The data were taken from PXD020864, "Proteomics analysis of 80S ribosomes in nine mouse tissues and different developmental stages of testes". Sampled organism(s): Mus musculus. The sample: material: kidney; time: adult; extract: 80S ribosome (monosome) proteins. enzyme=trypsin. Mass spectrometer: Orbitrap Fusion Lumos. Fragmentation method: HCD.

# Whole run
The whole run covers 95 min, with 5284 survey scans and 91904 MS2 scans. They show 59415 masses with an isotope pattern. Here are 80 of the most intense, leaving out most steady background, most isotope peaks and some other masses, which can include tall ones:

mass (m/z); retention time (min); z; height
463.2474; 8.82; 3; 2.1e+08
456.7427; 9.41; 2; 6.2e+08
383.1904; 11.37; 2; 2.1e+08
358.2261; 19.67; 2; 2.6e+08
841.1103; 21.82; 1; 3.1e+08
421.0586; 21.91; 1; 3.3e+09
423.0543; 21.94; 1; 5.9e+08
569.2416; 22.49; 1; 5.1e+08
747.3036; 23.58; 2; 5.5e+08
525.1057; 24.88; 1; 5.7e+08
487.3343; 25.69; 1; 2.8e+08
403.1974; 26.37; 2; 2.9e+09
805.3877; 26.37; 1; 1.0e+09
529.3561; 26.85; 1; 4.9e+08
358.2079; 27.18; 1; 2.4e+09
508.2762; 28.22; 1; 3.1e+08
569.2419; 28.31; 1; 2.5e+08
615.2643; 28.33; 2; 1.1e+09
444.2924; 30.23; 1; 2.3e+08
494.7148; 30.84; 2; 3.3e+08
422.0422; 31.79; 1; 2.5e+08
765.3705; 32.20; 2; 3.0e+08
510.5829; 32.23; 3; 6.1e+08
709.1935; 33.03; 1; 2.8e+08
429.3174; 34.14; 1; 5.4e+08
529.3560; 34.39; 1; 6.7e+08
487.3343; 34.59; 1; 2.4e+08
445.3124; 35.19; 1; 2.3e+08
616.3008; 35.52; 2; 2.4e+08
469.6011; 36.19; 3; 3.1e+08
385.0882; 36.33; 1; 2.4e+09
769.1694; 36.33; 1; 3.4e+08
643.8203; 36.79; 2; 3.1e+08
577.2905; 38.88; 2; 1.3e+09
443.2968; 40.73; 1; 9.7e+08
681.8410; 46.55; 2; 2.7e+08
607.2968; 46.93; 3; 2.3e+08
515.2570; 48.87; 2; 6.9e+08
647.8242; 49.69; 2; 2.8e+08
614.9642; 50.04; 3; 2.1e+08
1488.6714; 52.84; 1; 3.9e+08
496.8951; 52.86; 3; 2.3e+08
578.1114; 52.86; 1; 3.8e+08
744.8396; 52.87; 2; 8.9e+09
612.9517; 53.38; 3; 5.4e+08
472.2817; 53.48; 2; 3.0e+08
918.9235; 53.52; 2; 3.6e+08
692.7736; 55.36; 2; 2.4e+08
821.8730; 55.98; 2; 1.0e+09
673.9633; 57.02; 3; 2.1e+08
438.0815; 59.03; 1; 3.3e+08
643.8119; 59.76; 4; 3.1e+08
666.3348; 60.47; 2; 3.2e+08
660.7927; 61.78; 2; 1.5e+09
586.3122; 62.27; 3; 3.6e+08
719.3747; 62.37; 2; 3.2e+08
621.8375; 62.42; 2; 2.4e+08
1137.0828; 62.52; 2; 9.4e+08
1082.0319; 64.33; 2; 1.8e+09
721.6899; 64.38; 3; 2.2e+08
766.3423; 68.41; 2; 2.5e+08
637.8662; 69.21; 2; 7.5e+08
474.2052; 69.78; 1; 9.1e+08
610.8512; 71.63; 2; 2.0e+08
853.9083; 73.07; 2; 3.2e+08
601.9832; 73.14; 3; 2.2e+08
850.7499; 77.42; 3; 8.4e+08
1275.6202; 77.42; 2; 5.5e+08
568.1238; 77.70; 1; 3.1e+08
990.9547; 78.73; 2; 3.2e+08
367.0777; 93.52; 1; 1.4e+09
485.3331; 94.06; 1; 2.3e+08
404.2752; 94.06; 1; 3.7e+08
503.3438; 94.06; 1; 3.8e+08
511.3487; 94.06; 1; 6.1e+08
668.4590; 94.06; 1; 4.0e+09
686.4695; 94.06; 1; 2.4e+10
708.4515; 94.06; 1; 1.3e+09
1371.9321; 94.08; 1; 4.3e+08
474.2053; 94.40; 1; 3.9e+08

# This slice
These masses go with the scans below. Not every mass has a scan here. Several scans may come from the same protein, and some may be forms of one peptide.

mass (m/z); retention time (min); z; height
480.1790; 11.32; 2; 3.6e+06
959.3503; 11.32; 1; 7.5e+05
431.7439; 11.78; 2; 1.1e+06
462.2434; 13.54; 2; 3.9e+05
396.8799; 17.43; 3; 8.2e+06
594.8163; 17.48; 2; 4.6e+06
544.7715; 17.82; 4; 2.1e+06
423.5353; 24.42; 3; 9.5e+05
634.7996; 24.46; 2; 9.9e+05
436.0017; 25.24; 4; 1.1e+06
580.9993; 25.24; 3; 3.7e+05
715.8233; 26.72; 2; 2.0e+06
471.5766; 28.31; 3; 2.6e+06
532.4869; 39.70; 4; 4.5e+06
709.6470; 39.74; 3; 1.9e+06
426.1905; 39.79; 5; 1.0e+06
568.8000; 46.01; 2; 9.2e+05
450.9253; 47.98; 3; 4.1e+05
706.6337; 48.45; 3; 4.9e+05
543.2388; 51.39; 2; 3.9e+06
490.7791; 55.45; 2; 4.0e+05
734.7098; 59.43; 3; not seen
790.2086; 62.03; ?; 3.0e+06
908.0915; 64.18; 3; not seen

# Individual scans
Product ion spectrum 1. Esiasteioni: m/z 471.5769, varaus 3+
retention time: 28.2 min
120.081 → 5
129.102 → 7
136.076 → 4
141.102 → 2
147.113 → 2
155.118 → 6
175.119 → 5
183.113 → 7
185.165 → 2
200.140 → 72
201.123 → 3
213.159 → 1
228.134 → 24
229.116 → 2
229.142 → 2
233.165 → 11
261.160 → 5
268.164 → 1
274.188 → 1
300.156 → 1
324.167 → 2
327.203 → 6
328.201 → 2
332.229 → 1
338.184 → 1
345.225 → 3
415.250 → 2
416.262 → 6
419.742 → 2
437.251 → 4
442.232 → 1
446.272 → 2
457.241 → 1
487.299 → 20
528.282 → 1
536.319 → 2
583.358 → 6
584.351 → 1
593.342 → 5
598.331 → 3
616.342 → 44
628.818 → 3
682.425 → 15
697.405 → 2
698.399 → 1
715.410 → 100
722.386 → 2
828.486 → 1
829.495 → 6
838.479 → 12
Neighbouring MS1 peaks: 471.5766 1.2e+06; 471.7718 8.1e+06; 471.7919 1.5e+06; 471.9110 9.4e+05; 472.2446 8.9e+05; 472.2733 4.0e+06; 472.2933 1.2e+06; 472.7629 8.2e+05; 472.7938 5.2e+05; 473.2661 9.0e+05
Labelled peaks: 175.119 (y1 +R); 528.282 (y4-H2O); 120.081 (imm. F); 136.076 (imm. Y)
Candidates: {"ENVFLTYQDKR": 0.45, "NLVDSYM(+15.99)SIINK": 0.05}
More than one peptide fits the precursor and some of the fragments.
Protein: V-set and immunoglobulin domain-containing protein 8 (Vsig8, Q6P3A4), if the peptide is right
Likely co-fragmented peptide: LFVSHIVK (2+, m/z 471.79): 147.113 (y1); 261.160 (b2); 583.358 (y5); 682.425 (y6); 697.405 (b6); 829.495 (y7)

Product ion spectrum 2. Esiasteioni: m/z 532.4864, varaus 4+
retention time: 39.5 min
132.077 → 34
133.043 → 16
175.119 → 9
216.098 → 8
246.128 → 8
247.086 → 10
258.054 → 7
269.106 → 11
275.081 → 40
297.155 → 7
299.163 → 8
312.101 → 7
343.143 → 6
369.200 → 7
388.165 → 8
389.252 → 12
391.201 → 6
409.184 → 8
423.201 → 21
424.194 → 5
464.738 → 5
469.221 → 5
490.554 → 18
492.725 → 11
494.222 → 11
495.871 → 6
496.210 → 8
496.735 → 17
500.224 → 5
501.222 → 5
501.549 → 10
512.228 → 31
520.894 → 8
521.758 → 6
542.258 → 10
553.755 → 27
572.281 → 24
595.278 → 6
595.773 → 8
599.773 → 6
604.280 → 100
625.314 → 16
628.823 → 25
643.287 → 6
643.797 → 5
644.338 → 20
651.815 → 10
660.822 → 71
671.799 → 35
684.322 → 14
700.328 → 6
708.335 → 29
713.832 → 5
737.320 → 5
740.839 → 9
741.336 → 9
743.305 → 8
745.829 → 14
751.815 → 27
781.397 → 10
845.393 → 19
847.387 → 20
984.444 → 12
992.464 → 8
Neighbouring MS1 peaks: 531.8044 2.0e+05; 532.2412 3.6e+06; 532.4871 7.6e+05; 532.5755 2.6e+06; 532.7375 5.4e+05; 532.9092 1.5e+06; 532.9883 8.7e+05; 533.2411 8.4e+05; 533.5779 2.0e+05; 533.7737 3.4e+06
Labelled peaks: 175.119 (y1 +R); 369.200 (y3 +HG); 684.322 (y5 +WE); 847.387 (y6 +Y); 424.194 (y6(2+)); 984.444 (y7 +H); 492.725 (y7(2+)); 542.258 (y8(2+) +V); 599.773 (y9(2+) +D); 643.287 (y10(2+) +S); 671.799 (y11(2+) +G); 751.815 (y12(2+) +C(+57.02)); 501.549 (y12(3+)); 269.106 (b2 +MH); 512.228 (b5 +SVG); 625.314 (b6 +I); 743.305 (y12-NH3(2+)); 494.222 (b5-H2O); 388.165 (int. GIC(+57.02)G); 133.043 (imm. C(cam))
Candidates: {"MHSVGIC(+57.02)GSDVHYWEHGR": 0.99}
Protein: Sorbitol dehydrogenase (Sord, Q64442)

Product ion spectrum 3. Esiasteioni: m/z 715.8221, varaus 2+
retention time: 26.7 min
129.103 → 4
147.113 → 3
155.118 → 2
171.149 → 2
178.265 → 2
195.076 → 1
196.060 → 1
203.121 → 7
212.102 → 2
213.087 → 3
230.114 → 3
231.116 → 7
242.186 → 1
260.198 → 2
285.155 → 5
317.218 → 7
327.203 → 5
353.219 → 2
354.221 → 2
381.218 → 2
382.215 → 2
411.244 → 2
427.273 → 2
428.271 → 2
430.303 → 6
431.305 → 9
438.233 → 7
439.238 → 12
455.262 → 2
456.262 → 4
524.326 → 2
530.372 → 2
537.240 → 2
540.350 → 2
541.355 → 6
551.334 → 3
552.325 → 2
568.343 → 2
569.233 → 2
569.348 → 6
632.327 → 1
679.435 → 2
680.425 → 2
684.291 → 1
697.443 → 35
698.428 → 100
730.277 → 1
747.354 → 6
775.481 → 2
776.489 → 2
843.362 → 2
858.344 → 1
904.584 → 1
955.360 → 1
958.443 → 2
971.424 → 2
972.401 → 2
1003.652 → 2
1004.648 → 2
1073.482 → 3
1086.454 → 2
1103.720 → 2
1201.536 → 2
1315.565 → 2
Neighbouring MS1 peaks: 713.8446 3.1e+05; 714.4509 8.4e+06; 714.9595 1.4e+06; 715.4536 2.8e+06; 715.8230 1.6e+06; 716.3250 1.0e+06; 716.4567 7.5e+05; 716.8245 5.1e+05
Labelled peaks: 230.114 (y2 +NP); 684.291 (y6); 231.116 (b2 +VM); 632.327 (b5 +IKC(+57.02)); 747.354 (b6 +D); 958.443 (b8 +PN); 1073.482 (b9 +D); 537.240 (b9(2+)); 1201.536 (b10 +Q); 1315.565 (b11 +N); 212.102 (y2-H2O); 213.087 (y2-NH3); 569.233 (y5-H2O); 455.262 (b4-NH3); 203.121 (a2)
Candidates: {"VMIKC(+57.02)DPNDQNP": 0.90}
Protein: Sorbitol dehydrogenase (Sord, Q64442)

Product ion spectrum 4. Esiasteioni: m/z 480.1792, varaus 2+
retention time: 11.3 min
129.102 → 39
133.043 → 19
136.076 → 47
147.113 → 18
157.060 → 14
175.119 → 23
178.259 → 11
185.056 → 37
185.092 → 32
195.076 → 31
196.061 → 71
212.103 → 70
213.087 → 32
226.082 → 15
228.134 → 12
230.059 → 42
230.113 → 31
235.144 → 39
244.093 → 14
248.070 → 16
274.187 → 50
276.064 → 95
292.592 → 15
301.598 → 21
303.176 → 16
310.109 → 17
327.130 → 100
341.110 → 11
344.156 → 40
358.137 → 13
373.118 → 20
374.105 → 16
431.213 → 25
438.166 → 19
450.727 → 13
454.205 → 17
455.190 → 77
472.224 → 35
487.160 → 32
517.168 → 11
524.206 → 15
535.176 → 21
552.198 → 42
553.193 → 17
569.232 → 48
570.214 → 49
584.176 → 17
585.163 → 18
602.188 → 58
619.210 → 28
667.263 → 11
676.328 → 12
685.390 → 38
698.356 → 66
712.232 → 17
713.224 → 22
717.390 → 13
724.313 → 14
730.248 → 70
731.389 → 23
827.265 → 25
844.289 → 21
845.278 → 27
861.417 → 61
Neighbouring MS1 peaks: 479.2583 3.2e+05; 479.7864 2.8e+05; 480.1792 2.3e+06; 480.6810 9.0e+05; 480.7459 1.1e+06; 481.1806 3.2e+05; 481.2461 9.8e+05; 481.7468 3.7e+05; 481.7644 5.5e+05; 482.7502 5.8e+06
Against scan 3, this peptide measures about 471.29 Da lighter. Shared peaks include scan 3's y2. Moved by the same mass: scan 3's b6 to 276.064 (b2 here), b8 to 487.160 (b4 here), b9 to 602.188 (b5 here), b10 to 730.248 (b6 here), b11 to 844.289 (b7 here).
Labelled peaks: 230.113 (y2 +NP); 276.064 (b2 +C(+57.02)D); 373.118 (b3 +P); 487.160 (b4 +N); 602.188 (b5 +D); 730.248 (b6 +Q); 844.289 (b7 +N); 212.103 (y2-H2O); 213.087 (y2-NH3); 455.190 (y4-H2O); 569.232 (y5-H2O); 570.214 (y5-NH3); 667.263 (y6-NH3); 584.176 (b5-H2O); 585.163 (b5-NH3); 712.232 (b6-H2O); 713.224 (b6-NH3); 827.265 (b7-NH3); 133.043 (a1); 248.070 (a2); 327.130 (int. DPN); 358.137 (int. NDQ)
Candidates: {"C(+57.02)DPNDQNP": 0.99}
Protein: Sorbitol dehydrogenase (Sord, Q64442)

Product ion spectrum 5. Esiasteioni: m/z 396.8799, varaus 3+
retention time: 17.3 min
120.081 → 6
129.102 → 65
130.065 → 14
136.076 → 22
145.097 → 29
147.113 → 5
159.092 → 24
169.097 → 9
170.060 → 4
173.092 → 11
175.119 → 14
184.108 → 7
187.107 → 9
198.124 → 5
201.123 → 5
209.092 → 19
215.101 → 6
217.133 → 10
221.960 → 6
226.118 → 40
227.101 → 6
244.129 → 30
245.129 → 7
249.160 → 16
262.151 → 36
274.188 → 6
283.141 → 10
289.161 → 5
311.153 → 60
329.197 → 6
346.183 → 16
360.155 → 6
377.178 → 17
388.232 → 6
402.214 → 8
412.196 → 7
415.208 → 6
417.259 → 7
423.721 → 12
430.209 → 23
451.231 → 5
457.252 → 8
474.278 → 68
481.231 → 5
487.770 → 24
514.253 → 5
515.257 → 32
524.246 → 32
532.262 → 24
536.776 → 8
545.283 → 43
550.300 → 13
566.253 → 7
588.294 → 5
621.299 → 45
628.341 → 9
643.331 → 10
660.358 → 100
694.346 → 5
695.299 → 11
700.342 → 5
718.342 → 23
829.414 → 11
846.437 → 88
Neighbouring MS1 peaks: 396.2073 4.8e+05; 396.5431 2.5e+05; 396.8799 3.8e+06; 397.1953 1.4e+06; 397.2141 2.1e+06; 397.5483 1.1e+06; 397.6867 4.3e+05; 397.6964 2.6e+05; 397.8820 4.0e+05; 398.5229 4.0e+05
Labelled peaks: 147.113 (y1 +K); 417.259 (y3 +NR); 474.278 (y4 +G); 660.358 (y5 +W); 846.437 (y6 +W); 423.721 (y6(2+)); 487.770 (y7(2+) +K); 545.283 (y8(2+) +D); 215.101 (b2 +VD); 129.102 (y1-H2O); 457.252 (y4-NH3); 643.331 (y5-NH3); 829.414 (y6-NH3); 415.208 (y6-NH3(2+)); 187.107 (a2); 430.209 (int. DKW); 514.253 (int. WGNR); 159.092 (imm. W)
Candidates: {"VDKWWGNRK": 0.99}
Protein: Large ribosomal subunit protein uL6 (Rpl9, P51410)

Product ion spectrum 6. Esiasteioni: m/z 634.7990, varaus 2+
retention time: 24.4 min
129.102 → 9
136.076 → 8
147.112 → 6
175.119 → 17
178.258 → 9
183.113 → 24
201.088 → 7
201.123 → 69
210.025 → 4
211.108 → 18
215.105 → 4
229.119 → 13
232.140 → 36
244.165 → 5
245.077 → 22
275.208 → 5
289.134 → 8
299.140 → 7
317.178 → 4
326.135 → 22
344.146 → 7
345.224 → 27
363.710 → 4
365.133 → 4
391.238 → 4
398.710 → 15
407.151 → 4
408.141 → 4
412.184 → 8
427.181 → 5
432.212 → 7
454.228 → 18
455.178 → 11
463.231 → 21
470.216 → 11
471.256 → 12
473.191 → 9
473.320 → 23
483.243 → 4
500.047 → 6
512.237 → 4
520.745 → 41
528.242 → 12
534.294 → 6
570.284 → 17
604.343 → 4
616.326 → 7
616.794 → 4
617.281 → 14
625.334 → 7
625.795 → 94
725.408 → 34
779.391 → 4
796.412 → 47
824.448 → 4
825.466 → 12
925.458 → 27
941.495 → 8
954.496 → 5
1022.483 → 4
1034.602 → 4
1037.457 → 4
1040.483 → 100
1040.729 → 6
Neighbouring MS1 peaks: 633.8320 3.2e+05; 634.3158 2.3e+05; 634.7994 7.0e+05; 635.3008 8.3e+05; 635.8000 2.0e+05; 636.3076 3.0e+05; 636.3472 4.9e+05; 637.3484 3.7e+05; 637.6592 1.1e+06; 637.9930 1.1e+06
Labelled peaks: 175.119 (y1 +R); 232.140 (y2 +G); 345.224 (y3 +I); 473.320 (y4 +K); 317.178 (y5(2+) +C(+57.02)); 796.412 (y6 +Y); 398.710 (y6(2+)); 925.458 (y7 +E); 463.231 (y7(2+)); 1040.483 (y8 +D); 520.745 (y8(2+)); 570.284 (y9(2+) +V); 229.119 (b2 +EV); 344.146 (b3 +D); 473.191 (b4 +E); 1037.457 (b8); 616.326 (y5-NH3); 779.391 (y6-NH3); 454.228 (y7-H2O(2+)); 211.108 (b2-H2O); 326.135 (b3-H2O); 455.178 (b4-H2O); 201.123 (a2); 625.795 (parent-H2O(2+)); 245.077 (int. DE); 289.134 (int. C(+57.02)K); 408.141 (int. DEY); 136.076 (imm. Y)
Candidates: {"EVDEYC(+57.02)KIGR": 0.99}
Protein: Sorbitol dehydrogenase (Sord, Q64442)

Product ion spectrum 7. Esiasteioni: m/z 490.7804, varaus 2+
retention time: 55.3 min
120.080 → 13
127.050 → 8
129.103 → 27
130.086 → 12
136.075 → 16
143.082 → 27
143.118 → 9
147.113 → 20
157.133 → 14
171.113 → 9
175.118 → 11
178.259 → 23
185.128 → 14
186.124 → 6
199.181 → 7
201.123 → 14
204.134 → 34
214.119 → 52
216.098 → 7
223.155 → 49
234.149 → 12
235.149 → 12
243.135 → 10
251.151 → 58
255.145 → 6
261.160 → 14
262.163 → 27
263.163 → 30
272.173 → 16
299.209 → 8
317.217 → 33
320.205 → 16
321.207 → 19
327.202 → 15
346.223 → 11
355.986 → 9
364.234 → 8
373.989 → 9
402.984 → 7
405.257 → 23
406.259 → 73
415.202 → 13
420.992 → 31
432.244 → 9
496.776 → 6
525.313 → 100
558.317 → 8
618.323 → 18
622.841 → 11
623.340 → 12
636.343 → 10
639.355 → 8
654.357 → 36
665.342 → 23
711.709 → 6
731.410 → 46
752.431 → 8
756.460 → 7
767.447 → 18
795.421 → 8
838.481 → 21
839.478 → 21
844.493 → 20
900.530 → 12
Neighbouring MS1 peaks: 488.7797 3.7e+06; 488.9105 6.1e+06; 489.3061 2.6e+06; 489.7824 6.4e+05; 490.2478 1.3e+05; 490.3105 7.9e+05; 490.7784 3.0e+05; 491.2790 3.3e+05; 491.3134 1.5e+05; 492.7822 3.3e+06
Labelled peaks: 175.118 (y1 +R); 272.173 (y2 +P); 525.313 (y5 +PGV); 263.163 (y5(2+)); 654.357 (y6 +E); 767.447 (y7 +I); 838.481 (y8 +A); 143.082 (b1 +(+43.01)-V); 214.119 (b2 +A); 327.202 (b3 +I); 255.145 (y2-NH3); 636.343 (y6-H2O); 186.124 (a2); 299.209 (a3); 839.478 (y8 iso1)
Candidates: {"(+43.01)-VAIEPGVPR": 0.85}
Protein: Sorbitol dehydrogenase (Sord, Q64442)

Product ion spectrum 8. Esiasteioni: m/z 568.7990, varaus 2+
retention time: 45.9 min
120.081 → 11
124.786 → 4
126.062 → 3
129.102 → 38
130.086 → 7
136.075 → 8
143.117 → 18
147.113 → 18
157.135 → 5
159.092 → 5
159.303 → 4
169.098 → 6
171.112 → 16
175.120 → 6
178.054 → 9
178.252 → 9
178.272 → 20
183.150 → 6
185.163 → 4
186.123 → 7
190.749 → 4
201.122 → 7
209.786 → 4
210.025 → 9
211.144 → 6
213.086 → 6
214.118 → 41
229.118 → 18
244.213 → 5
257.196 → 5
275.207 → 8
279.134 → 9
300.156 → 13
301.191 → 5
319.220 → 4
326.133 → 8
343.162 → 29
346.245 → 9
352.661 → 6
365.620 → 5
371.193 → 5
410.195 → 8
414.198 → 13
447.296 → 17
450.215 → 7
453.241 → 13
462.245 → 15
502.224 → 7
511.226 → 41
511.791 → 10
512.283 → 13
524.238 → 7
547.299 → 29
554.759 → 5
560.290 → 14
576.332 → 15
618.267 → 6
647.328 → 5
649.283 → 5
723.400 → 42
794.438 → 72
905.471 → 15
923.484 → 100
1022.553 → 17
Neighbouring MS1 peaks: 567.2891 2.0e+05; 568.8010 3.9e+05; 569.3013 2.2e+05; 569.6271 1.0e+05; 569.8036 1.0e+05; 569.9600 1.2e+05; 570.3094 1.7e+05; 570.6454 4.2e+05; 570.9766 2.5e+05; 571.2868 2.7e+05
Labelled peaks: 147.113 (y1 +K); 275.207 (y2 +K); 346.245 (y3 +A); 447.296 (y4 +T); 576.332 (y5 +E); 723.400 (y6 +F); 794.438 (y7 +A); 923.484 (y8 +E); 462.245 (y8(2+)); 1022.553 (y9 +V); 214.118 (b2 +(+43.01)-AV); 343.162 (b3 +E); 414.198 (b4 +A); 129.102 (y1-H2O); 130.086 (y1-NH3); 257.196 (y2-H2O); 905.471 (y8-H2O); 453.241 (y8-H2O(2+)); 186.123 (a2); 560.290 (parent-NH3(2+)); 201.122 (int. VE-CO); 229.118 (int. VE); 300.156 (int. VEA); 120.081 (imm. F)
Candidates: {"(+43.01)-AVEAFETAKK": 0.85}
Protein: Sorbitol dehydrogenase (Sord, Q64442)

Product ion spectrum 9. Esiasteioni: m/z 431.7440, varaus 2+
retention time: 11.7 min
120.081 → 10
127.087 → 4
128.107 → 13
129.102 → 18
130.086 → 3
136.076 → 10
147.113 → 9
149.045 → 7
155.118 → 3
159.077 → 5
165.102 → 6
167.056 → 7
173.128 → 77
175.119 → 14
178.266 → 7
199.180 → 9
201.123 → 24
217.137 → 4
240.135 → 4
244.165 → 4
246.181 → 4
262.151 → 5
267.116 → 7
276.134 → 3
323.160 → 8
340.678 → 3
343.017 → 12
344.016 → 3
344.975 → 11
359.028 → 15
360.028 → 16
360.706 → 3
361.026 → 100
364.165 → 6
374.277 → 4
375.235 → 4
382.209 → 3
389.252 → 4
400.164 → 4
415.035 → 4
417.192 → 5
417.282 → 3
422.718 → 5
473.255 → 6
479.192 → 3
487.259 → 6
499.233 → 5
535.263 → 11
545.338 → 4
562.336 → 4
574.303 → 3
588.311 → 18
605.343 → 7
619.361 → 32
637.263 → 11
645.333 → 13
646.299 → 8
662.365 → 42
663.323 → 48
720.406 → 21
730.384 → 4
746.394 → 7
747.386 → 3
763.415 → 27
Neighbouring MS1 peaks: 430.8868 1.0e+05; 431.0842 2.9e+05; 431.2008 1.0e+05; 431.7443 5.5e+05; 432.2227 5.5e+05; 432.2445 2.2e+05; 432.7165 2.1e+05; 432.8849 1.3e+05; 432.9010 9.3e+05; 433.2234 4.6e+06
Labelled peaks: 147.113 (y1 +K); 246.181 (y2 +V); 417.282 (y3 +K(+43.01)); 605.343 (y5 +GM); 662.365 (y6 +G); 763.415 (y7 +T); 382.209 (y7(2+)); 201.123 (b2 +VT); 129.102 (y1-H2O); 130.086 (y1-NH3); 645.333 (y6-NH3); 240.135 (b3-H2O); 173.128 (a2); 417.192 (int. GGMK(+43.01))
Candidates: {"VTGGMK(+43.01)VK": 0.85}
Protein: Small ribosomal subunit protein uS11 (Rps14, P62264)

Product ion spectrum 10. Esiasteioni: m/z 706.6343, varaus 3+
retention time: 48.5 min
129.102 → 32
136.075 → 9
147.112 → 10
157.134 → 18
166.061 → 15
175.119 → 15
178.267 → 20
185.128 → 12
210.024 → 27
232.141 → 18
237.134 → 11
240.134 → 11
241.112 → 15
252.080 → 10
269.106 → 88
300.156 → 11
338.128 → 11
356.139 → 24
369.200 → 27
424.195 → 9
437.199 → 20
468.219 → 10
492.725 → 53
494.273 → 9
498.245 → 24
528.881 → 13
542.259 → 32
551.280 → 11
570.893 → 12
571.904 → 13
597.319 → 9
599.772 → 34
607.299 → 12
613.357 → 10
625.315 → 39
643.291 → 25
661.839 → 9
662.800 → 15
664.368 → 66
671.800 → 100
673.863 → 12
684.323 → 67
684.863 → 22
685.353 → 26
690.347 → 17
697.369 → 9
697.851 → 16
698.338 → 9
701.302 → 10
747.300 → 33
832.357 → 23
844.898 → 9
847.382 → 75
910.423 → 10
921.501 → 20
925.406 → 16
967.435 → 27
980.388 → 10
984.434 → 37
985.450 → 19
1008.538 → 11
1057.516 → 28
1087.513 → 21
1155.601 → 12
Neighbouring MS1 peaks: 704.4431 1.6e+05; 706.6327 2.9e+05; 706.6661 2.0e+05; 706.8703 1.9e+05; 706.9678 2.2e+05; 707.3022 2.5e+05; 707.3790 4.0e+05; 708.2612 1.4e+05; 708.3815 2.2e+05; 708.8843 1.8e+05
Relative to scan 2, the neutral mass is about 9.04 Da lighter. Recurring here: that scan's y6, y6(2+), y7, y7(2+), y8(2+), y9(2+), y10(2+) and y11(2+). Shifted by that mass, divided by the ion's charge: that scan's y12(2+) to 747.300.
Labelled peaks: 175.119 (y1 +R); 232.141 (y2 +G); 369.200 (y3 +H); 498.245 (y4 +E); 684.323 (y5 +W); 847.382 (y6 +Y); 424.195 (y6(2+)); 984.434 (y7 +H); 492.725 (y7(2+)); 542.259 (y8(2+) +V); 599.772 (y9(2+) +D); 643.291 (y10(2+) +S); 671.800 (y11(2+) +G); 747.300 (y12(2+) +C(+47.98)); 832.357 (y14(2+) +GI); 925.406 (y16(2+) +SV); 269.106 (b2 +MH); 356.139 (b3 +S); 625.315 (b6 +VGI); 967.435 (y7-NH3); 662.800 (y11-H2O(2+)); 338.128 (b3-H2O); 437.199 (b4-H2O); 607.299 (b6-H2O); 241.112 (a2); 597.319 (a6); 237.134 (int. VH); 136.075 (imm. Y)
Candidates: {"MHSVGIC(+47.98)GSDVHYWEHGR": 0.90}
Protein: Sorbitol dehydrogenase (Sord, Q64442)

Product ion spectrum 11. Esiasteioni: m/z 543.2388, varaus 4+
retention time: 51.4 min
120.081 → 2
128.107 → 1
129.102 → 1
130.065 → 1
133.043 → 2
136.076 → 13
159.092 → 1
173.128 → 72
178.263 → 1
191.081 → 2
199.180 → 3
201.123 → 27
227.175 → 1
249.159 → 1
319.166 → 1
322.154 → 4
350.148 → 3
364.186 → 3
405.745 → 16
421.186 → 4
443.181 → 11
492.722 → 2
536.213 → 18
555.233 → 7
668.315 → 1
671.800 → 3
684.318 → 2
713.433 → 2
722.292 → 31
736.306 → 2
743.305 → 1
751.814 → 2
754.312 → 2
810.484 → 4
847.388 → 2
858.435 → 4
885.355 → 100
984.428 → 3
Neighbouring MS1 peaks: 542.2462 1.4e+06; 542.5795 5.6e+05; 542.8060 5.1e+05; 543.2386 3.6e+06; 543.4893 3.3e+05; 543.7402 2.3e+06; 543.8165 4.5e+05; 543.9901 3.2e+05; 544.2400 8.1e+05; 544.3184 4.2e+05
Labelled peaks: 684.318 (y5); 847.388 (y6 +Y); 984.428 (y7 +H); 492.722 (y7(2+)); 671.800 (y11(2+)); 751.814 (y12(2+) +C(+57.02)); 555.233 (b5); 668.315 (b6 +I); 885.355 (b8 +C(+57.02)G); 443.181 (b8(2+)); 743.305 (y12-NH3(2+)); 322.154 (int. YW-CO); 350.148 (int. YW); 133.043 (imm. C(cam)); 136.076 (imm. Y); 159.092 (imm. W)
Candidates: {"(+43.01)-MHSVGIC(+57.02)GSDVHYWEHGR": 0.35}
Protein: Sorbitol dehydrogenase (Sord, Q64442), if the peptide is right

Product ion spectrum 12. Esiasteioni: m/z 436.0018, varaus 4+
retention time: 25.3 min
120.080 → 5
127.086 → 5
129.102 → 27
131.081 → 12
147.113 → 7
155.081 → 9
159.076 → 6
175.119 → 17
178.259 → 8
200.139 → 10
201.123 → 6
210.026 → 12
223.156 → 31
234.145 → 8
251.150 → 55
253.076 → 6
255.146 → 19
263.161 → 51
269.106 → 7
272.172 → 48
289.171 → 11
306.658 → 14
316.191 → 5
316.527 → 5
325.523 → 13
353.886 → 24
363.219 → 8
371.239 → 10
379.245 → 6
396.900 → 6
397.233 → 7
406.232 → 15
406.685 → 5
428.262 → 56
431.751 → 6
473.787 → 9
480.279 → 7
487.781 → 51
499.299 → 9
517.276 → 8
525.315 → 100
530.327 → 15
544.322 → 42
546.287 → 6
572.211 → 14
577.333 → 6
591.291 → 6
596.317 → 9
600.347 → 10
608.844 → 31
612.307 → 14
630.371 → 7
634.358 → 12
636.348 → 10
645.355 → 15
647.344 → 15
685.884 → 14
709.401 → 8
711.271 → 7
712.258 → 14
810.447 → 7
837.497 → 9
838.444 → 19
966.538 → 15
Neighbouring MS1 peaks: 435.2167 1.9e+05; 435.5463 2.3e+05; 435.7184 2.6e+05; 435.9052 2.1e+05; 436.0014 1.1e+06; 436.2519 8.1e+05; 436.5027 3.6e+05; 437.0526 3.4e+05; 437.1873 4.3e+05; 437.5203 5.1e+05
Relative to scan 7, this peptide measures about 760.43 Da heavier. Shared peaks include that scan's y1, y2, y5 and y5(2+).
Labelled peaks: 175.119 (y1 +R); 272.172 (y2 +P); 371.239 (y3 +V); 428.262 (y4 +G); 525.315 (y5 +P); 263.161 (y5(2+)); 251.150 (b2 +HL); 379.245 (b3 +K); 127.086 (b3(3+)); 487.781 (b9(2+)); 325.523 (b9(3+)); 544.322 (b10(2+) +I); 363.219 (b10(3+)); 608.844 (b11(2+) +E); 406.232 (b11(3+)); 685.884 (b13(2+) +PG); 255.146 (y2-NH3); 636.348 (y6-H2O); 223.156 (a2); 155.081 (int. PG); 596.317 (int. PGDRVA)
Candidates: {"HLKPGDRVAIEPGVPR": 0.99}
Protein: Sorbitol dehydrogenase (Sord, Q64442)

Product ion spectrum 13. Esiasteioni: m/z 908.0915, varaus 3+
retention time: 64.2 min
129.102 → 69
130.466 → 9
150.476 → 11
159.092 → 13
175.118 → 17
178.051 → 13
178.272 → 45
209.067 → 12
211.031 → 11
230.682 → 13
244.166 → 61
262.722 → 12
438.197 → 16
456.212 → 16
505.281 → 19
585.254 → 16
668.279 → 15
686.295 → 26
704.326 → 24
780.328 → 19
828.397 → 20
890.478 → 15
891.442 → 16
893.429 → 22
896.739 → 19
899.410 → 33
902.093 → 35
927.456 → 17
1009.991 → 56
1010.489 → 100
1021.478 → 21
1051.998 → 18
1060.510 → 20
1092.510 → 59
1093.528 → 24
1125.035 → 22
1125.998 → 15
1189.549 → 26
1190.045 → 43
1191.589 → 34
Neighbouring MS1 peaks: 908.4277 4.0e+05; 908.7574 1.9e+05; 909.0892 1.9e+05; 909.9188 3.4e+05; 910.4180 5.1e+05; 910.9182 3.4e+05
Labelled peaks: 244.166 (y2 +PK); 505.281 (y4 +FN); 780.328 (y6 +C(+57.02)D); 893.429 (y7 +L); 1021.478 (y8 +Q); 1092.510 (y9 +A); 1191.589 (y10 +V); 1009.991 (y17(2+)); 1060.510 (y18(2+) +T); 1125.035 (y19(2+) +E); 1189.549 (y20(2+) +E); 1051.998 (b18(2+)); 129.102 (y1-H2O); 456.212 (b4-H2O); 585.254 (b5-H2O); 686.295 (b6-H2O); 902.093 (parent-H2O(3+)); 159.092 (imm. W); 1010.489 (y17(2+) iso1); 1190.045 (y20(2+) iso1)
Candidates: {"ESKEETPGTEWEKVAQLC(+57.02)DFNPK": 0.99}
Protein: Clathrin light chain B (Cltb, Q6IRU5)

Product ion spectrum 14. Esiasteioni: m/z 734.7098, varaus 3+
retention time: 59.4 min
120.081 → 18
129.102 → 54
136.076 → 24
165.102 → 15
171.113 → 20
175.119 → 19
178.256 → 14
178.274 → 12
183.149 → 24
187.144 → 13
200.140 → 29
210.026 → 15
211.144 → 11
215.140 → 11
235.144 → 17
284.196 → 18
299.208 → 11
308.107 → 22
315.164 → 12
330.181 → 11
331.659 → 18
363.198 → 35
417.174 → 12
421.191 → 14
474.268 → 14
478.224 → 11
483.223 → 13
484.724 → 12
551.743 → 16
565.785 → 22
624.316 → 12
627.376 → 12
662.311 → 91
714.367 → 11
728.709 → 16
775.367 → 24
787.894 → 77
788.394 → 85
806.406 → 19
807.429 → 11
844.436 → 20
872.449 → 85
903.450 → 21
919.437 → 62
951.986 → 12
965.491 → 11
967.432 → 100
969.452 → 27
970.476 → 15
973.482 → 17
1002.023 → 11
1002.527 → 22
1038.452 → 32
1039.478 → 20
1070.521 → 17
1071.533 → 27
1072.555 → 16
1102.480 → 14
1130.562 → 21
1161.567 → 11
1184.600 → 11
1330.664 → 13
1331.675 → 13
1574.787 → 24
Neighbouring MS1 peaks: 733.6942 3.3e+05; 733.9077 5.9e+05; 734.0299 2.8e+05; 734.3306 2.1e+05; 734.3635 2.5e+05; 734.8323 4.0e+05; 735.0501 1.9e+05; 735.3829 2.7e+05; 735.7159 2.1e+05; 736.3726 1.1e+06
Labelled peaks: no assignments
Candidates: no confident match

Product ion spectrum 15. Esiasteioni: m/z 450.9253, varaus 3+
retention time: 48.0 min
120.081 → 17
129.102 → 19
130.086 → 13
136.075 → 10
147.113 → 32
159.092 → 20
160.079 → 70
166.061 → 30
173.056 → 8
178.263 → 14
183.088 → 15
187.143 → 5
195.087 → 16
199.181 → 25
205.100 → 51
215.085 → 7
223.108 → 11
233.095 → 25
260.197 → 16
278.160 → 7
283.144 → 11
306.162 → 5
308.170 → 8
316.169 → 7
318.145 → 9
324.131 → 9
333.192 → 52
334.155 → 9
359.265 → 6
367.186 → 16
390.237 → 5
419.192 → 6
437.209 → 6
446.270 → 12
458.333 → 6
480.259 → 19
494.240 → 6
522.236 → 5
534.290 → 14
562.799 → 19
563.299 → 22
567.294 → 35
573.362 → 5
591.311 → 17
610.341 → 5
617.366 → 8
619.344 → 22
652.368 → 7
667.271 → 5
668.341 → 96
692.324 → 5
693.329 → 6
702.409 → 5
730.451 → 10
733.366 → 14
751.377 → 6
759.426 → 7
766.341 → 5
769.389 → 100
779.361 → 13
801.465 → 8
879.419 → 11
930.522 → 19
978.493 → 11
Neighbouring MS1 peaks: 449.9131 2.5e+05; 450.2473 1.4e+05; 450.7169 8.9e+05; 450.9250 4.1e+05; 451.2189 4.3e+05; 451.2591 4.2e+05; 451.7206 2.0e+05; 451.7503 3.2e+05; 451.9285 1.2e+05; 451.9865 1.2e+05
Labelled peaks: 147.113 (y1 +K); 260.197 (y2 +I); 359.265 (y3 +V); 458.333 (y4 +V); 573.362 (y5 +D); 702.409 (y6 +E); 801.465 (y7 +V); 930.522 (y8 +E); 534.290 (y9(2+) +H); 562.799 (y10(2+) +G); 619.344 (y11(2+) +L); 129.102 (y1-H2O); 130.086 (y1-NH3); 610.341 (y11-H2O(2+)); 199.181 (a2); 563.299 (y10(2+) iso1)
Candidates: {"LLGHEVEDVVIK": 0.99}
Protein: Regulator of nonsense transcripts 1 (Upf1, Q9EPU0)
Likely co-fragmented peptide: MTTSFWK (2+, m/z 450.72): 233.095 (b2); 333.192 (y2); 480.259 (y3); 567.294 (y4); 668.341 (y5); 769.389 (y6)

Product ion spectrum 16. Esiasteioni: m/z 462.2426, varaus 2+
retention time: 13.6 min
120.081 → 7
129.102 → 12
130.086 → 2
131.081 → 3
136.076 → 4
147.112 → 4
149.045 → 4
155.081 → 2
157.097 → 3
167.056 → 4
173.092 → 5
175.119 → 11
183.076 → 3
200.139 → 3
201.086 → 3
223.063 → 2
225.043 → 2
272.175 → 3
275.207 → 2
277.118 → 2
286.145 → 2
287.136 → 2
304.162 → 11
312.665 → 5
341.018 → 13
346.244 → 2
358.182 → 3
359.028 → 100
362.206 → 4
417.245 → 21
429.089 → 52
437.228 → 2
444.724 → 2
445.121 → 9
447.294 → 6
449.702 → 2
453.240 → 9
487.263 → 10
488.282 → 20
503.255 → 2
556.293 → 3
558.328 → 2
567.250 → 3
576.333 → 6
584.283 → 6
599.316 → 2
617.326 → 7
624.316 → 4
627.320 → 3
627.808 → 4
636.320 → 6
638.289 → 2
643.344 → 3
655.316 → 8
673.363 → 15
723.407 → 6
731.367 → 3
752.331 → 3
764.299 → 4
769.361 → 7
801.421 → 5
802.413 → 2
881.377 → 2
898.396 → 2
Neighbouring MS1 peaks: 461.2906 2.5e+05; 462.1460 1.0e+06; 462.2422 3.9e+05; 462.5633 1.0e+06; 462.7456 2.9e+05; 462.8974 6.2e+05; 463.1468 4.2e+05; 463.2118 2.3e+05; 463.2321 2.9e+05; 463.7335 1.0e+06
Compared with scan 8, the neutral mass is about 213.11 Da lighter. Shared peaks include that scan's y1, y2, y3, y4, y5 and y6. Shifted by that mass: that scan's b4 to 201.086 (b2 here).
Labelled peaks: 147.112 (y1 +K); 275.207 (y2 +K); 346.244 (y3 +A); 447.294 (y4 +T); 576.333 (y5 +E); 723.407 (y6 +F); 362.206 (y6(2+)); 201.086 (b2 +EA); 129.102 (y1-H2O); 130.086 (y1-NH3); 558.328 (y5-H2O); 183.076 (b2-H2O); 173.092 (a2); 453.240 (parent-H2O(2+)); 120.081 (imm. F)
Candidates: {"EAFETAKK": 0.90}
Protein: Sorbitol dehydrogenase (Sord, Q64442)

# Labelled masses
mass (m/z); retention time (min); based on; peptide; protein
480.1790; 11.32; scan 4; C(+57.02)DPNDQNP; Sord
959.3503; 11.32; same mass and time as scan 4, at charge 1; C(+57.02)DPNDQNP; Sord
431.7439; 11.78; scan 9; VTGGMK(+43.01)VK; Rps14
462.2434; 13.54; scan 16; EAFETAKK; Sord
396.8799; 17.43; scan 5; VDKWWGNRK; Rpl9
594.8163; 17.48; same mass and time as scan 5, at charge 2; VDKWWGNRK; Rpl9
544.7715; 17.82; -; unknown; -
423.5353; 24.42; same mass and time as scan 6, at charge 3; EVDEYC(+57.02)KIGR; Sord
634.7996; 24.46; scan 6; EVDEYC(+57.02)KIGR; Sord
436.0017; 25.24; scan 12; HLKPGDRVAIEPGVPR; Sord
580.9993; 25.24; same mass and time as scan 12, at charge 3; HLKPGDRVAIEPGVPR; Sord
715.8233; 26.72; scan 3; VMIKC(+57.02)DPNDQNP; Sord
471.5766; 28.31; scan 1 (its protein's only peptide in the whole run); ENVFLTYQDKR (only a guess); Vsig8, if the peptide is right (rests on one peptide)
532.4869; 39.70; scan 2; MHSVGIC(+57.02)GSDVHYWEHGR; Sord
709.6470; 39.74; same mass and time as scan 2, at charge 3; MHSVGIC(+57.02)GSDVHYWEHGR; Sord
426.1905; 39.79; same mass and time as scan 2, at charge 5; MHSVGIC(+57.02)GSDVHYWEHGR; Sord
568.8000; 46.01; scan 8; (+43.01)-AVEAFETAKK; Sord
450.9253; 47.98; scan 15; LLGHEVEDVVIK; Upf1
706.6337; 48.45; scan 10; MHSVGIC(+47.98)GSDVHYWEHGR; Sord
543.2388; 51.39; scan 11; (+43.01)-MHSVGIC(+57.02)GSDVHYWEHGR (only a guess); Sord, if the peptide is right
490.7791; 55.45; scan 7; (+43.01)-VAIEPGVPR; Sord
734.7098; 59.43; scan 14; unknown; -
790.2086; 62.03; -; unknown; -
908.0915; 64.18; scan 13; ESKEETPGTEWEKVAQLC(+57.02)DFNPK; Cltb

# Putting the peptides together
- Scans 2, 3, 4, 6, 7, 8, 10, 12 and 16: 8 peptides of Sorbitol dehydrogenase (Sord, Q64442). These scans cover residues 39-56, 85-110, 331-340 and 346-357 of its 357 residues. Scan 11 may belong here too.